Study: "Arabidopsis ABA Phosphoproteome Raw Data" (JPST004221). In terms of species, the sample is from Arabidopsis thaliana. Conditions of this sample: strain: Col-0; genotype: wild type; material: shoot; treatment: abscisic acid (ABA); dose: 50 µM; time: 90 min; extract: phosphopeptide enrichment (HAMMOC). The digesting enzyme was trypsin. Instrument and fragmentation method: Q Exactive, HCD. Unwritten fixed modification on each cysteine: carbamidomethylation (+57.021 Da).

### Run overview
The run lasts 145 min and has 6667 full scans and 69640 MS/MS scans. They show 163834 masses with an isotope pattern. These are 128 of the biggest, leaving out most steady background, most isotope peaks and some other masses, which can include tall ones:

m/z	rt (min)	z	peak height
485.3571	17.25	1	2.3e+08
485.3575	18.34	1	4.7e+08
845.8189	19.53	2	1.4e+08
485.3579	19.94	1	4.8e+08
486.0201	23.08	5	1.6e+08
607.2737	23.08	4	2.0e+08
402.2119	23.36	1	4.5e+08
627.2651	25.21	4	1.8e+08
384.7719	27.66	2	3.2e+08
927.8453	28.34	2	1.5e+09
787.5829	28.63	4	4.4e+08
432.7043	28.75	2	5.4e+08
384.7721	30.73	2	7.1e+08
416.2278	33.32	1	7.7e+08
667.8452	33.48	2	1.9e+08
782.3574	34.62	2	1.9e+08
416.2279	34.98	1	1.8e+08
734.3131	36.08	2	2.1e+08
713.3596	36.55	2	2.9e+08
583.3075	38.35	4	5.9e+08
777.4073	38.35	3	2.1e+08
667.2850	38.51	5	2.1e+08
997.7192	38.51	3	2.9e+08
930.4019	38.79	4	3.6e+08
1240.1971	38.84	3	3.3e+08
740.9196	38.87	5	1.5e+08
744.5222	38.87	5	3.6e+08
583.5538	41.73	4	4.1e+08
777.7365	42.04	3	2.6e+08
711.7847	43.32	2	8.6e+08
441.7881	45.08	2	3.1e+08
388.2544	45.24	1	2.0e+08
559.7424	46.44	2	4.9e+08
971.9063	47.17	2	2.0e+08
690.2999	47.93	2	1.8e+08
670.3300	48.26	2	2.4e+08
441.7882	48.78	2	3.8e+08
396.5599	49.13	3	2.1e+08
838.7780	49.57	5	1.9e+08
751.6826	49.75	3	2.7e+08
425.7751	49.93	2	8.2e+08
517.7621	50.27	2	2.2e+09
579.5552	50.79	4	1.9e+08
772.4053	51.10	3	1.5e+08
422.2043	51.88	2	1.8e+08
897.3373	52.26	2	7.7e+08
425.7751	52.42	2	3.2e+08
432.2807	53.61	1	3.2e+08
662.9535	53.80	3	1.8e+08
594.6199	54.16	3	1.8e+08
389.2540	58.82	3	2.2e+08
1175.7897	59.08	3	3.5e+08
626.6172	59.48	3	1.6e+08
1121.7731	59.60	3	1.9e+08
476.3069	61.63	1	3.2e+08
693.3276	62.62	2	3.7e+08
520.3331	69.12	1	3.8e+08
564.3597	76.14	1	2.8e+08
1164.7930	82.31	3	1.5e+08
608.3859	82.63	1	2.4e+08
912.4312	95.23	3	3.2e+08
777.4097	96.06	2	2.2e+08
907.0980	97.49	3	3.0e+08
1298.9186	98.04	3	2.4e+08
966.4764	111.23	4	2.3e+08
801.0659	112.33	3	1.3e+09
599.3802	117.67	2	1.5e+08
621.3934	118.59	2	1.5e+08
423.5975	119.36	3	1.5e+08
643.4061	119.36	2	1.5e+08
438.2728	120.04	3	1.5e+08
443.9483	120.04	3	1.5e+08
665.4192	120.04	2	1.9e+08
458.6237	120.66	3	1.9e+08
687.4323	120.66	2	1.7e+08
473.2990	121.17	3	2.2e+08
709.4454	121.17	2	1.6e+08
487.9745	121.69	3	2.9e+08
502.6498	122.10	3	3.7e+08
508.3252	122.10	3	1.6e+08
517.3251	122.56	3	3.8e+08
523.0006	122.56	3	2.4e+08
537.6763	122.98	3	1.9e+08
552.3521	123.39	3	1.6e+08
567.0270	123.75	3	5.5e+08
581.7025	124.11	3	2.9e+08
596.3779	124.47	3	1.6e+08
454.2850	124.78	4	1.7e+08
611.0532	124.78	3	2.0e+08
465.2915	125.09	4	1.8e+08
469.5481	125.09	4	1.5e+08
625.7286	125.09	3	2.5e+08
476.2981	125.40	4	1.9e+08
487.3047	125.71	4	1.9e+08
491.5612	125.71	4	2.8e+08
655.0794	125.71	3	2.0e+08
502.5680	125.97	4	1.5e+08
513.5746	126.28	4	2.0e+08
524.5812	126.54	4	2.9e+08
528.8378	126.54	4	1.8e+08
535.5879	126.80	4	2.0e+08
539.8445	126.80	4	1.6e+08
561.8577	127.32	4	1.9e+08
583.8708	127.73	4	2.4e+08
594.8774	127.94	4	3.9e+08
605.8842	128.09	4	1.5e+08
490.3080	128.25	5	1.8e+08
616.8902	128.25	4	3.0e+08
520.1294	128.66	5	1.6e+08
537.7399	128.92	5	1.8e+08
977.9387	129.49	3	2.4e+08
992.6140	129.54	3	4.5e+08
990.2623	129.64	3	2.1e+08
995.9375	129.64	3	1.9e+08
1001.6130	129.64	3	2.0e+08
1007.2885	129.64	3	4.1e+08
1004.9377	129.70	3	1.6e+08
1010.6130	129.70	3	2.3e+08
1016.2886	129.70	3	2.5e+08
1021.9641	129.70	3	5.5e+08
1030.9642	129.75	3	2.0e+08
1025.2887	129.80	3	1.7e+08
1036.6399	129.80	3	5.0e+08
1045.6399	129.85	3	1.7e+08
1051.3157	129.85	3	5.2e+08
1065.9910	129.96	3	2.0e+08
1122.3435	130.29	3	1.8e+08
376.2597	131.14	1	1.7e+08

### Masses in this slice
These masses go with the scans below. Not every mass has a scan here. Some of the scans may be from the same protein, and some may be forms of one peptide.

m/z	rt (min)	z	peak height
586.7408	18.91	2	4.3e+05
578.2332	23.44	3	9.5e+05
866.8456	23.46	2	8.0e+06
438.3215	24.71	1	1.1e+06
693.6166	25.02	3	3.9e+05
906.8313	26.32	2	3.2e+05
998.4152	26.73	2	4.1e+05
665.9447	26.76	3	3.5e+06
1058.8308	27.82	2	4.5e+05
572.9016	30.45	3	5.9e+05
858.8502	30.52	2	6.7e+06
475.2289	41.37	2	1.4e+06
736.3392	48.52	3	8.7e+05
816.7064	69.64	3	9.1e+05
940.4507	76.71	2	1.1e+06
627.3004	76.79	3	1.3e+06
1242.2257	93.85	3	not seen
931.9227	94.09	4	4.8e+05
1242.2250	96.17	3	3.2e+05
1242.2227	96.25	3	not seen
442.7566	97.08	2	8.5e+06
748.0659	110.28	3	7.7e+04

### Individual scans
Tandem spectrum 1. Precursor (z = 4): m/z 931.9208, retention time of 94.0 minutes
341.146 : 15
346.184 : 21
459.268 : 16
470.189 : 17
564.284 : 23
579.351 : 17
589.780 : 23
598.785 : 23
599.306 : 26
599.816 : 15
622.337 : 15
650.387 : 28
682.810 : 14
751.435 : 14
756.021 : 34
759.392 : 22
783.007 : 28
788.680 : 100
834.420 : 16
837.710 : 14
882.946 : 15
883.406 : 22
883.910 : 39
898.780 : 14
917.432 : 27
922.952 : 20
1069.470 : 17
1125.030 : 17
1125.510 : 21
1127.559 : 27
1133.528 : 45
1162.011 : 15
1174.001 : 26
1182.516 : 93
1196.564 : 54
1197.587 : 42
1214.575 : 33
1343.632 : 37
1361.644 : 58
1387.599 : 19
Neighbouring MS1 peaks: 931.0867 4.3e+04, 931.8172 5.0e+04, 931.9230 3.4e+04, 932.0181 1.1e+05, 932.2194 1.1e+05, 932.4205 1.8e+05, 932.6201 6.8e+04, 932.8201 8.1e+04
Marked peaks:
ion	m/z
y3+	346.184
y4+	459.268
y5+	622.337
y6+	759.392
y10++	599.306
y11++	682.810
y15++	883.406
y18++	1069.470
y20++	1182.516
y20+++	788.680
y21+++	837.710
b6+	579.351
b7+	650.387
b8+	751.435
b12+	1214.575
b13+	1361.644
y15-H3PO4++	834.420
y20-H3PO4++	1133.528
y20-NH3++	1174.001
b12-H2O+	1196.564
b13-H2O+	1343.632
int. PEN	341.146
int. PENE	470.189
y15++ M+1	883.910
Suggested sequence: TPPGLLATCDTSFPENEESNTVS[Phospho]PQNVHYIGNR, strong
Protein: HEAT repeat-containing protein (ESP4, Q9M033)

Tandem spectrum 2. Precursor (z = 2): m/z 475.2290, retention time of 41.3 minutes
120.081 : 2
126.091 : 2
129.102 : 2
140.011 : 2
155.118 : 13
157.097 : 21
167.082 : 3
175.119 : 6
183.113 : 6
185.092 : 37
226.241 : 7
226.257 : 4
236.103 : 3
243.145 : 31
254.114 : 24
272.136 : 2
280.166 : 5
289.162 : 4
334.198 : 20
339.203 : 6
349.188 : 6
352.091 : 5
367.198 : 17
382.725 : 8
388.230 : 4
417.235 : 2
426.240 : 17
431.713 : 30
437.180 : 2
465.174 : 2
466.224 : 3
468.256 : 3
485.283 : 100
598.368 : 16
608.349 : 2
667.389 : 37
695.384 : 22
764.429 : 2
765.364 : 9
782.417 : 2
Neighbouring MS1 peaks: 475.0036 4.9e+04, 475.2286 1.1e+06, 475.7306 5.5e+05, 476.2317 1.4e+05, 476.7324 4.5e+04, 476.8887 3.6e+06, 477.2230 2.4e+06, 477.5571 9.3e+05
Marked peaks:
ion	m/z
y1+	175.119
y2+	289.162
y3+	388.230
y4+	485.283
y4++	243.145
y5+	598.368
y6+	765.364
y7++	431.713
b2+	185.092
b3+	352.091
b4+	465.174
y2-NH3+	272.136
y4-NH3+	468.256
y6-H3PO4+	667.389
y6-H3PO4++	334.198
y7-H3PO4++	382.725
b2-H2O+	167.082
b3-H3PO4+	254.114
b4-H3PO4+	367.198
a2+	157.097
a4+	437.180
parent-H3PO4++	426.240
parent-H2O++	466.224
Suggested sequence: SPS[Phospho]LPVNR, very strong
Protein: TORTIFOLIA1-like protein 4 (TOR1L4, Q93ZH1)

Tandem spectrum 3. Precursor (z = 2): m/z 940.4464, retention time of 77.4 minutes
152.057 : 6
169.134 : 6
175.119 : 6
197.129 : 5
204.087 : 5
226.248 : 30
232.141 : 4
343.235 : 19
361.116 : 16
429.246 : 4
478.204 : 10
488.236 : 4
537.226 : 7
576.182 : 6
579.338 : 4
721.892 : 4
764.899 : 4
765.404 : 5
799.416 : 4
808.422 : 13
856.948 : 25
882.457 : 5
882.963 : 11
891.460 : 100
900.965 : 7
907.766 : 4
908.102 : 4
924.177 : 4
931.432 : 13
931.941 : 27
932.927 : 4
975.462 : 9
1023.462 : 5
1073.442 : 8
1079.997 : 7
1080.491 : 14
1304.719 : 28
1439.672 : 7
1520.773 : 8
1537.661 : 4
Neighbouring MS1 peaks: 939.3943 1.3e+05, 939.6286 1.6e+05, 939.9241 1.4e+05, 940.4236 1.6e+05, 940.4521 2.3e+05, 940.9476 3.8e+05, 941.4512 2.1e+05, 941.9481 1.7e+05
Marked peaks:
ion	m/z
y3+	343.235
y12+	1304.719
y14++	764.899
y15++	808.422
y16++	856.948
b5+	576.182
b14+	1537.661
y15-H2O++	799.416
b5-H3PO4+	478.204
b14-H3PO4+	1439.672
parent-H3PO4++	891.460
parent-NH3++	931.941
int. PV-CO	169.134
int. PV	197.129
y14++ M+1	765.404
Suggested sequence: S[Phospho]PSSHPYLSVSVTDPVK, strong
Protein: Sorting nexin 1 (SNX1, Q9FG38)

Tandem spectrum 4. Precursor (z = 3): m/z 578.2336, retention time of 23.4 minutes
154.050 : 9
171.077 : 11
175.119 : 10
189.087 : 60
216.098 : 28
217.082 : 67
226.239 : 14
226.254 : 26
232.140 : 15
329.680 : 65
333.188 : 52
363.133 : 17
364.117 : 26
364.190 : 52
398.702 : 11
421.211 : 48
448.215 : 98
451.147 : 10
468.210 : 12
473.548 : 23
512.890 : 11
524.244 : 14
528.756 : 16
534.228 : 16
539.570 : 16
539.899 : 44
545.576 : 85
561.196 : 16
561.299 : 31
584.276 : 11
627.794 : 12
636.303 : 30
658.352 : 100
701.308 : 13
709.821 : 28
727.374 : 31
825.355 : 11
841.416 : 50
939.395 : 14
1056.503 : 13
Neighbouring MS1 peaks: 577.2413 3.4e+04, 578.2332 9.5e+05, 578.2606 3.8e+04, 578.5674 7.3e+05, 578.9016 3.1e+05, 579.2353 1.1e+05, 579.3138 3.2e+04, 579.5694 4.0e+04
Marked peaks:
ion	m/z
y1+	175.119
y2+	232.140
y3+	333.188
y4+	448.215
y5+	561.299
y6+	658.352
y6++	329.680
y7+	825.355
y8+	939.395
y9++	534.228
b2+	217.082
b3+	364.117
b4+	451.147
y4-NH3++	216.098
y7-H3PO4+	727.374
y7-H3PO4++	364.190
y8-H3PO4+	841.416
y8-H3PO4++	421.211
y10-H3PO4+	1056.503
y10-H3PO4++	528.756
y12-H3PO4++	636.303
y13-H3PO4++	709.821
b5-H2O+	561.196
a2+	189.087
parent-H3PO4+++	545.576
int. M[Oxidation]SQ	363.133
Suggested sequence: SEM[Oxidation]SQSQNS[Phospho]PIDTGR, very strong
Protein: HEAT repeat-containing protein (ESP4, Q9M033)

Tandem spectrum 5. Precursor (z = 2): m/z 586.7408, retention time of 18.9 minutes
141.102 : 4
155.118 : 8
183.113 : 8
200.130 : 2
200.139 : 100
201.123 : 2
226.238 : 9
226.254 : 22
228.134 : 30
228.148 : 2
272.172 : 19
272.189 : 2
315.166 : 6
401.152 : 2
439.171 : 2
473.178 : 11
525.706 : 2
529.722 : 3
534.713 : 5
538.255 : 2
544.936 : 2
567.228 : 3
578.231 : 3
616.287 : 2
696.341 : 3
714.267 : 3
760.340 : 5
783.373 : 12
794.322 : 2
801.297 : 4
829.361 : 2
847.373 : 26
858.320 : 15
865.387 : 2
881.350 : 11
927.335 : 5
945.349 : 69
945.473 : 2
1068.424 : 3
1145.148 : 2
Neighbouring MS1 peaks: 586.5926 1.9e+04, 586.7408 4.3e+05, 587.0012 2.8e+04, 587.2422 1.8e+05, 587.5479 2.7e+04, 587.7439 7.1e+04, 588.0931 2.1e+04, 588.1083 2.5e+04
Marked peaks:
ion	m/z
y2+	272.172
y3+	439.171
y4+	567.228
y5+	714.267
y6+	801.297
y6++	401.152
y7+	858.320
y8+	945.349
y8++	473.178
y9++	529.722
b2+	228.134
b3+	315.166
y5-H3PO4+	616.287
y7-H3PO4+	760.340
y7-CH4SO+	794.322
y8-H3PO4+	847.373
y8-CH4SO+	881.350
y8-H2O+	927.335
a2+	200.139
parent-NH3++	578.231
int. IS-H2O	183.113
int. IS	201.123
Suggested sequence: NISGSM[Oxidation]QS[Phospho]PR, very strong
Protein: Sorting nexin 1 (SNX1, Q9FG38)

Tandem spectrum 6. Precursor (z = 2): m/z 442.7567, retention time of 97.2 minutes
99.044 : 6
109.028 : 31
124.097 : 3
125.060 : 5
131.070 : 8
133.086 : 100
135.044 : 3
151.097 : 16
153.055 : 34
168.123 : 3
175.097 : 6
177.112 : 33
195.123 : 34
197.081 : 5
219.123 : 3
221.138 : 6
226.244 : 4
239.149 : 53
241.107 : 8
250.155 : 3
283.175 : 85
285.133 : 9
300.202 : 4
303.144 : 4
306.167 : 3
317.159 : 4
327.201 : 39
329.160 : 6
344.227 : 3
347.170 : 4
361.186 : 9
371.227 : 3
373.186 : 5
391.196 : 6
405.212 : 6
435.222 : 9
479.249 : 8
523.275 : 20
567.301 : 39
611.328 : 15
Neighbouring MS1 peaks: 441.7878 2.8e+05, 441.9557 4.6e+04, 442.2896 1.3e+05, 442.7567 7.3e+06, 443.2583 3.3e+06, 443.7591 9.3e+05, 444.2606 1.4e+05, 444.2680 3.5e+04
Marked peaks: none
Suggested sequence: unidentified

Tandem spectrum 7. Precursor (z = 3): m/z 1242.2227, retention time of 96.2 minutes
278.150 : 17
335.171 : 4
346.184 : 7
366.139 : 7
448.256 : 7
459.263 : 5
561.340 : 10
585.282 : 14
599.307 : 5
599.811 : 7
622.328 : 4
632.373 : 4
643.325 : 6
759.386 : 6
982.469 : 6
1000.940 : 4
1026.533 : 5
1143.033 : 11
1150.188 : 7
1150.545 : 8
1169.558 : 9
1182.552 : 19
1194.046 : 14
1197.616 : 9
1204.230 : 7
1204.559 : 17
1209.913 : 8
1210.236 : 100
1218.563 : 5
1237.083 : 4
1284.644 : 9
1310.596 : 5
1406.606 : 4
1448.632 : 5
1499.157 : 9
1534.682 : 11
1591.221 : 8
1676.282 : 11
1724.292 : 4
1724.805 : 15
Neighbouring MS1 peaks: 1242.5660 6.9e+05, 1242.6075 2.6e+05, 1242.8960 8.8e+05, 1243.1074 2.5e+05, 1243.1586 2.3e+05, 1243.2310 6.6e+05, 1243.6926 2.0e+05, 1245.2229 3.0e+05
The same neutral mass as scan 1, in a different charge state, but 2 min later. A modification may sit on another residue here, which would move the fragments between the two sites. The peaks in common include that scan's y3+, y4+, y5+, y6+ and y10++.
Marked peaks:
ion	m/z
y3+	346.184
y4+	459.263
y5+	622.328
y6+	759.386
y10+	1197.616
y10++	599.307
y11+	1284.644
b3-H3PO4+	278.150
b4-H3PO4+	335.171
b5-H3PO4+	448.256
b6-H3PO4+	561.340
b7-H3PO4+	632.373
Suggested sequence: T[Phospho]PPGLLATCDTSFPENEESNTVSPQNVHYIGNR, moderate; else TPPGLLATCDTSFPENEES[Phospho]NTVSPQNVHYIGNR, very weak; else TPPGLLATCDTS[Phospho]FPENEESNTVSPQNVHYIGNR, very weak
Protein: HEAT repeat-containing protein (ESP4, Q9M033), if the peptide is right

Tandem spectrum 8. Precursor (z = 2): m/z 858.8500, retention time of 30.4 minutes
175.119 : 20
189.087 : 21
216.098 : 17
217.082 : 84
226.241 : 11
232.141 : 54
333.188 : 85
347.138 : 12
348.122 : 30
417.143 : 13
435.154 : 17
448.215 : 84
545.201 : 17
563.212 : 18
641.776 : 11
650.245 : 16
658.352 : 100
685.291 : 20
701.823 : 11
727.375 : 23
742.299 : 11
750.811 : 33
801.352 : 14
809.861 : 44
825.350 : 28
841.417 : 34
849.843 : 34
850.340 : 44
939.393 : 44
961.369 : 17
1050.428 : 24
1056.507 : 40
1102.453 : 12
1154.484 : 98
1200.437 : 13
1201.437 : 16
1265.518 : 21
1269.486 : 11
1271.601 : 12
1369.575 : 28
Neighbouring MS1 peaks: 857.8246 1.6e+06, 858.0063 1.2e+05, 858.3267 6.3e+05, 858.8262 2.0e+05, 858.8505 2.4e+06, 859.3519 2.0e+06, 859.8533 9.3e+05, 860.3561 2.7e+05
Against scan 4, this peptide measures about 15.99 Da lighter. The peaks in common include that scan's b2+, y1+, y2+, y3+, y4+, y6+, y7+ and y8+. Shifted by that mass: that scan's b3+ to 348.122, b4+ to 435.154.
Marked peaks:
ion	m/z
y1+	175.119
y2+	232.141
y3+	333.188
y4+	448.215
y6+	658.352
y7+	825.350
y8+	939.393
y10+	1154.484
y11++	641.776
y12+	1369.575
y12++	685.291
y13++	750.811
b2+	217.082
b3+	348.122
b4+	435.154
b5+	563.212
b6+	650.245
b11+	1269.486
y7-H3PO4+	727.375
y8-H3PO4+	841.417
y9-NH3+	1050.428
y10-H3PO4+	1056.507
y11-NH3+	1265.518
y12-H3PO4+	1271.601
y13-H3PO4++	701.823
y13-NH3++	742.299
b4-H2O+	417.143
b5-H2O+	545.201
b9-H3PO4+	961.369
a2+	189.087
parent-H3PO4++	809.861
parent-H2O++	849.843
parent-NH3++	850.340
int. SQ	216.098
int. MSQ	347.138
Suggested sequence: SEMSQSQNS[Phospho]PIDTGR, very strong
Protein: HEAT repeat-containing protein (ESP4, Q9M033)

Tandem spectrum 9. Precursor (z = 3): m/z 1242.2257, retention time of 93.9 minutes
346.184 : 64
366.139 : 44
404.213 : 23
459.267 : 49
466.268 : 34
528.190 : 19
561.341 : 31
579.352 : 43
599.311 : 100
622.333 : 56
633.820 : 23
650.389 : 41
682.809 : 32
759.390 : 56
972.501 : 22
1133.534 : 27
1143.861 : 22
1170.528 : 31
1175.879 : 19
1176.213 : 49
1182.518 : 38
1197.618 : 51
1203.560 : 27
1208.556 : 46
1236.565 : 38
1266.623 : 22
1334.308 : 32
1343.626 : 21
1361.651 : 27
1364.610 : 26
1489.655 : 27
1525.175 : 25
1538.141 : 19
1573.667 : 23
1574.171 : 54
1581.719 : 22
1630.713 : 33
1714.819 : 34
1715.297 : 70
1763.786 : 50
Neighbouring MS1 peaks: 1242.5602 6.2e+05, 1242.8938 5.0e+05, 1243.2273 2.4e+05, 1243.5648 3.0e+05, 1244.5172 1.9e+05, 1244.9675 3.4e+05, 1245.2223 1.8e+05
Same neutral mass as scan 1, at another charge and at about the same time. Shared peaks include that scan's b13+, y3+, y4+, y5+, y6+, y10++, y11++ and y20++.
Marked peaks:
ion	m/z
y3+	346.184
y4+	459.267
y5+	622.333
y6+	759.390
y8+	972.501
y10+	1197.618
y10++	599.311
y11+	1364.610
y11++	682.809
y20++	1182.518
y26++	1538.141
y27++	1573.667
y31++	1763.786
b5+	466.268
b6+	579.352
b7+	650.389
b13+	1361.651
y11-H3PO4+	1266.623
y11-H3PO4++	633.820
y20-H3PO4++	1133.534
b6-H2O+	561.341
b13-H2O+	1343.626
parent-NH3+++	1236.565
y27++ M+1	1574.171
Suggested sequence: TPPGLLATCDTSFPENEESNTVS[Phospho]PQNVHYIGNR, strong
Protein: HEAT repeat-containing protein (ESP4, Q9M033)

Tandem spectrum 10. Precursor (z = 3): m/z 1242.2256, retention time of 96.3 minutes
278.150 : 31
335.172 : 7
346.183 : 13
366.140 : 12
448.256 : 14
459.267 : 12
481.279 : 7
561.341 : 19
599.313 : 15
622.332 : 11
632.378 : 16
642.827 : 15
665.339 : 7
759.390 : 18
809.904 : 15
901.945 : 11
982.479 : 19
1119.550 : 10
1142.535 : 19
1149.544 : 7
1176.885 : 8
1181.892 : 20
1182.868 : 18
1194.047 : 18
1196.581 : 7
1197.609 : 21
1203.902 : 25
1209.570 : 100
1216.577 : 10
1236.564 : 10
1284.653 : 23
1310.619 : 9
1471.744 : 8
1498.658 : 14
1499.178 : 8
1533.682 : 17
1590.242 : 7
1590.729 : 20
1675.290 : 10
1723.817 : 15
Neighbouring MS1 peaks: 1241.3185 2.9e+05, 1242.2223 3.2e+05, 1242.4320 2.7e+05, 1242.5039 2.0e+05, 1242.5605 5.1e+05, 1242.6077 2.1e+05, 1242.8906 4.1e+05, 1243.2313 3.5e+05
Same precursor as scan 9, but 2 min later. A modification may sit on another residue here, which would move the fragments between the two sites. Shared peaks include that scan's y3+, y4+, y5+, y6+, y10+ and y10++.
Marked peaks:
ion	m/z
y3+	346.183
y4+	459.267
y5+	622.332
y6+	759.390
y10+	1197.609
y10++	599.313
y11+	1284.653
y11++	642.827
y20++	1142.535
y27++	1533.682
y28++	1590.242
y30++	1675.290
y31++	1723.817
y31+++	1149.544
y32+++	1181.892
b3-H3PO4+	278.150
b4-H3PO4+	335.172
b5-H3PO4+	448.256
b6-H3PO4+	561.341
b7-H3PO4+	632.378
b12-H3PO4+	1196.581
parent-H3PO4+++	1209.570
parent-NH3+++	1236.564
Suggested sequence: T[Phospho]PPGLLATCDTSFPENEESNTVSPQNVHYIGNR, strong
Protein: HEAT repeat-containing protein (ESP4, Q9M033)

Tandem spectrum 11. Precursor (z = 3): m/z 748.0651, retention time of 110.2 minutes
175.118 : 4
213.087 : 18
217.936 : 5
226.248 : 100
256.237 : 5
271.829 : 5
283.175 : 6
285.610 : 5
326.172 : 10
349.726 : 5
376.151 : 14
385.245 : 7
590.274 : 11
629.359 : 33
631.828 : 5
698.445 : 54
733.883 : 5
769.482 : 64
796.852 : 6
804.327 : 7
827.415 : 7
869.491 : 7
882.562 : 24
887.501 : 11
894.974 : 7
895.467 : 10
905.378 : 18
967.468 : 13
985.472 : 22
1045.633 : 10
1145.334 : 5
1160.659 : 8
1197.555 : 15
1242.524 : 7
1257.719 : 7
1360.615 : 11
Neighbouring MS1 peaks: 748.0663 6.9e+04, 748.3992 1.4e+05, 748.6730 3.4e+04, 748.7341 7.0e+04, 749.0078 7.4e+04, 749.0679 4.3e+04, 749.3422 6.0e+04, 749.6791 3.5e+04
Marked peaks:
ion	m/z
y6+	698.445
y6++	349.726
y7+	769.482
y7++	385.245
y8+	882.562
y9+	1045.633
y10+	1160.659
y11+	1257.719
y11++	629.359
b7+	827.415
b9+	985.472
b11+	1197.555
b12+	1360.615
b9-H3PO4+	887.501
b9-H2O+	967.468
b11-H2O++	590.274
b12-H3PO4++	631.828
int. PD	213.087
int. PEV	326.172
int. PDY	376.151
Suggested sequence: KLAFS[Phospho]TVGTPDYIAPEVLLK, moderate; else KLAFST[Phospho]VGTPDYIAPEVLLK, very weak
Protein: non-specific serine/threonine protein kinase (At4g33080, Q8GUH5)

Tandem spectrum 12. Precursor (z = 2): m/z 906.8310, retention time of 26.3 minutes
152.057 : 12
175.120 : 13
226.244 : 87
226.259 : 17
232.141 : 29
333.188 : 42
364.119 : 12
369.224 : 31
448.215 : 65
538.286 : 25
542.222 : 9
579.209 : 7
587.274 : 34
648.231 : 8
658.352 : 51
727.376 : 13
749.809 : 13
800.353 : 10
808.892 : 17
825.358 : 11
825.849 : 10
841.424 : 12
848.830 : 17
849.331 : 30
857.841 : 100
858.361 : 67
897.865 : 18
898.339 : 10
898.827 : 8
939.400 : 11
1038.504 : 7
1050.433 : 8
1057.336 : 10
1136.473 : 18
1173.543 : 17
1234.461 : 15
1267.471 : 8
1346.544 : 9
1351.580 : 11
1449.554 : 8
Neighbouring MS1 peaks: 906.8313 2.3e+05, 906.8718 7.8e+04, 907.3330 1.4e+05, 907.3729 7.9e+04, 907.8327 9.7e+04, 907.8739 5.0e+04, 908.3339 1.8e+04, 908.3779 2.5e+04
Relative to scan 4, this peptide measures about 79.97 Da heavier. The peaks in common include scan 4's b3+, y1+, y2+, y3+, y4+, y6+, y7+ and y8+.
Marked peaks:
ion	m/z
y1+	175.120
y2+	232.141
y3+	333.188
y4+	448.215
y6+	658.352
y7+	825.358
y8+	939.400
y10+	1234.461
y12+	1449.554
b3+	364.119
b5+	579.209
y7-H3PO4+	727.376
y8-H3PO4+	841.424
y9-NH3+	1050.433
y10-H3PO4+	1136.473
y12-H3PO4+	1351.580
y13-H3PO4++	749.809
b6-H3PO4+	648.231
b9-H3PO4+	1057.336
b11-H3PO4+	1267.471
parent-H3PO4++	857.841
Suggested sequence: SEM[Oxidation]SQS[Phospho]QNS[Phospho]PIDTGR, very strong
Protein: HEAT repeat-containing protein (ESP4, Q9M033)

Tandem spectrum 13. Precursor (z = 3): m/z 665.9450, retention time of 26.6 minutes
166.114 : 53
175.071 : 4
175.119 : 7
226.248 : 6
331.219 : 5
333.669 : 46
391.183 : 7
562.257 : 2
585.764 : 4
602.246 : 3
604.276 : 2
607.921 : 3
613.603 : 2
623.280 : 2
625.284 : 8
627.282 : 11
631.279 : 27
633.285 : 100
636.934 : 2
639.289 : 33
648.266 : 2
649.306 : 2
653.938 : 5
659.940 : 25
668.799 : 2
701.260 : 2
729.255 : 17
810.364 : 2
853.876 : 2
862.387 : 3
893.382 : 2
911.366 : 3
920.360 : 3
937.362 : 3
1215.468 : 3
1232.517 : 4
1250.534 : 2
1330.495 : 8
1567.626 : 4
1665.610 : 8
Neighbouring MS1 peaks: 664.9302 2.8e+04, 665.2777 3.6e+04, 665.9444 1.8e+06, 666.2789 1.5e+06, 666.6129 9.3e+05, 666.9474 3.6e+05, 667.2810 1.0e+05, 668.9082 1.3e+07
Marked peaks:
ion	m/z
y1+	175.119
y2+	331.219
y2++	166.114
y5++	333.669
y6++	391.183
y9++	585.764
y15+++	607.921
y16+++	636.934
b2+	175.071
b6+	562.257
b7+	729.255
b11+	1215.468
b12+	1330.495
b15+	1665.610
y5-NH3+	649.306
y7-NH3+	893.382
y10-NH3+	1250.534
y10-H2O++	625.284
y11-H3PO4++	668.799
y15-H3PO4++	862.387
b7-H3PO4+	631.279
b12-H3PO4+	1232.517
b15-H3PO4+	1567.626
a7+	701.260
parent-H3PO4+++	633.285
parent-H2O+++	659.940
int. PPYED	602.246
Suggested sequence: SSSGSRS[Phospho]PPYEDGYDRR, very strong
Protein: NIG (AXX17_At4g15140, A0A178V2M7)

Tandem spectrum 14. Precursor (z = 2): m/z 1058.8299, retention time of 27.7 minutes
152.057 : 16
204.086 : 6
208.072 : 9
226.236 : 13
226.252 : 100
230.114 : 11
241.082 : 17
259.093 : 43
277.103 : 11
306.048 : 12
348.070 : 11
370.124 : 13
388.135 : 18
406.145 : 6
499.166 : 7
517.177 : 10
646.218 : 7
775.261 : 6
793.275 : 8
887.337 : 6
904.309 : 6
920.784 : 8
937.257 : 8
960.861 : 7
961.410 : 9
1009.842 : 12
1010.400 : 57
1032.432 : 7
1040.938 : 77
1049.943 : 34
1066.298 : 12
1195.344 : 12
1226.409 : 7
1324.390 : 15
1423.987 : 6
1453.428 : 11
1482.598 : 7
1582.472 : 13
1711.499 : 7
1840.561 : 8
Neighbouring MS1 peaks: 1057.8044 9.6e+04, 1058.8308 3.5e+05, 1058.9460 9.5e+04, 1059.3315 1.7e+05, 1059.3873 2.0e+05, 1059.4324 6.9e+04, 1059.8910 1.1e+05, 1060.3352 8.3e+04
Marked peaks:
ion	m/z
y2+	277.103
y3+	406.145
y6+	793.275
b7+	937.257
b8+	1066.298
b9+	1195.344
b10+	1324.390
b11+	1453.428
b12+	1582.472
b13+	1711.499
b14+	1840.561
b14++	920.784
y2-H2O+	259.093
y3-H2O+	388.135
y4-H2O+	517.177
y5-H2O+	646.218
y6-H2O+	775.261
y7-H2O+	904.309
b10-H3PO4+	1226.409
parent-H3PO4++	1009.842
Suggested sequence: SKES[Phospho]S[Phospho]EEEEEEEEEEE, moderate; else S[Phospho]KESS[Phospho]EEEEEEEEEEE, very weak; else S[Phospho]KES[Phospho]SEEEEEEEEEEE, very weak
Protein: HEAT repeat-containing protein (ESP4, Q9M033)

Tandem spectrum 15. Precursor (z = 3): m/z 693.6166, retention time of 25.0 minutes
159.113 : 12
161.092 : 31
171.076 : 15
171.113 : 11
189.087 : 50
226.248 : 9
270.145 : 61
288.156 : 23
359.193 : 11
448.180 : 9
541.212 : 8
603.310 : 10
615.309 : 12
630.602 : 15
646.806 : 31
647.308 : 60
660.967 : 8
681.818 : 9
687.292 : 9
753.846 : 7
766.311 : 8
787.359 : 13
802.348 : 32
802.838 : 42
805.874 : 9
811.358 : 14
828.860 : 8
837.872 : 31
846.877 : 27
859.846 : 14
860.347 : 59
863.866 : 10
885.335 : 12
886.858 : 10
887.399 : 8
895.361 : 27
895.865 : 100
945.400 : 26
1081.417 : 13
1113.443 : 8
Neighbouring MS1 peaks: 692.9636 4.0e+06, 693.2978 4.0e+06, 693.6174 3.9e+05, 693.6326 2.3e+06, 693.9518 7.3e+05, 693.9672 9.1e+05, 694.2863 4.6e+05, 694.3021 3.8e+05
Marked peaks:
ion	m/z
y6+	603.310
y8+	885.335
y10+	1113.443
b7+	766.311
b8+	895.361
b8++	448.180
b10+	1081.417
b10++	541.212
y8-H3PO4+	787.359
Suggested sequence: ANHEEANEADLDS[Phospho]PSGSQK, strong
Protein: WAT1-related protein At3g28050 (At3g28050, Q94JU2)

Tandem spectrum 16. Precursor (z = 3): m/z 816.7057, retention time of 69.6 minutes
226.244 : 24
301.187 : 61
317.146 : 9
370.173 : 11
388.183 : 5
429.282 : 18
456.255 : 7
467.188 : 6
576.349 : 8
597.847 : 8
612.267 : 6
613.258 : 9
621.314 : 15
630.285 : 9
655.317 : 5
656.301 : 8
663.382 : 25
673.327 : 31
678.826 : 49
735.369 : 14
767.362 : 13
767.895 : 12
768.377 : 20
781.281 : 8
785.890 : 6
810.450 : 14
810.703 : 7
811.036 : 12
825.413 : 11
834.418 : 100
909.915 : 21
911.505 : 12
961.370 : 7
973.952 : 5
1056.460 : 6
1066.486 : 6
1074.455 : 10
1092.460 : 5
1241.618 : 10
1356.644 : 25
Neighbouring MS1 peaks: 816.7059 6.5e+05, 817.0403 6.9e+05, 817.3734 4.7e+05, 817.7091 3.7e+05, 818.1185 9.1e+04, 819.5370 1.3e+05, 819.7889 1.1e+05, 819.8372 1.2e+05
Marked peaks:
ion	m/z
b11+	1241.618
b11++	621.314
b12+	1356.644
b12++	678.826
b13++	735.369
b14++	785.890
parent-H2O+++	810.703
parent-NH3+++	811.036
Suggested sequence: QMDVKNAFLHGDLTET[Phospho]VYMR, weak; else QMDVKNAFLHGDLTETVY[Phospho]MR, very weak
Protein: T18A20.5 protein (T18A20.5, Q9SSB1), if the peptide is right

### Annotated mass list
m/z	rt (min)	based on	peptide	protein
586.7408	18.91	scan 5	NISGSM[Oxidation]QS[Phospho]PR	SNX1
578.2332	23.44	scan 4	SEM[Oxidation]SQSQNS[Phospho]PIDTGR	ESP4
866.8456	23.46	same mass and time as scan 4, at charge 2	SEM[Oxidation]SQSQNS[Phospho]PIDTGR	ESP4
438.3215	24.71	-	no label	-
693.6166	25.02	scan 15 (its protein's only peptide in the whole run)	ANHEEANEADLDS[Phospho]PSGSQK	At3g28050 (rests on one peptide)
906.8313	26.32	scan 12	SEM[Oxidation]SQS[Phospho]QNS[Phospho]PIDTGR	ESP4
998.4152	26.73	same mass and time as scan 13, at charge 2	SSSGSRS[Phospho]PPYEDGYDRR	NIG (A0A178V2M7)
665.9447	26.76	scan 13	SSSGSRS[Phospho]PPYEDGYDRR	NIG (A0A178V2M7)
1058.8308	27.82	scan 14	SKES[Phospho]S[Phospho]EEEEEEEEEEE (site uncertain)	ESP4
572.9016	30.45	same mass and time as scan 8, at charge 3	SEMSQSQNS[Phospho]PIDTGR	ESP4
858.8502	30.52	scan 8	SEMSQSQNS[Phospho]PIDTGR	ESP4
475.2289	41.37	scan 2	SPS[Phospho]LPVNR	TOR1L4
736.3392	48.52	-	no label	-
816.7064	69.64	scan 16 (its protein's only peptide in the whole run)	QMDVKNAFLHGDLTET[Phospho]VYMR (only a guess)	T18A20.5, if the peptide is right (rests on one peptide)
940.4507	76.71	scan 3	S[Phospho]PSSHPYLSVSVTDPVK	SNX1
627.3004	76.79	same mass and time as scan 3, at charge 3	S[Phospho]PSSHPYLSVSVTDPVK	SNX1
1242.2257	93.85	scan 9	TPPGLLATCDTSFPENEESNTVS[Phospho]PQNVHYIGNR	ESP4
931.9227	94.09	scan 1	TPPGLLATCDTSFPENEESNTVS[Phospho]PQNVHYIGNR	ESP4
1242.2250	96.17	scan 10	T[Phospho]PPGLLATCDTSFPENEESNTVSPQNVHYIGNR	ESP4
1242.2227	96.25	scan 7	T[Phospho]PPGLLATCDTSFPENEESNTVSPQNVHYIGNR (uncertain)	ESP4, if the peptide is right
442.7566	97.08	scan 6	no label	-
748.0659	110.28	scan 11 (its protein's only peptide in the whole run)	KLAFS[Phospho]TVGTPDYIAPEVLLK (site uncertain)	non-specific serine/threonine protein kinase (Q8GUH5) (rests on one peptide)

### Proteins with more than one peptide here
- Scans 1, 4, 8, 9, 10, 12 and 14: 3 peptides of HEAT repeat-containing protein (ESP4, Q9M033). These scans cover residues 538-570, 1329-1343 and 1452-1467 of its 1467 residues. Scan 7 may belong here too.
- Scans 3 and 5: 2 peptides of Sorting nexin 1 (SNX1, Q9FG38). These scans cover residues 9-35 of its 402 residues.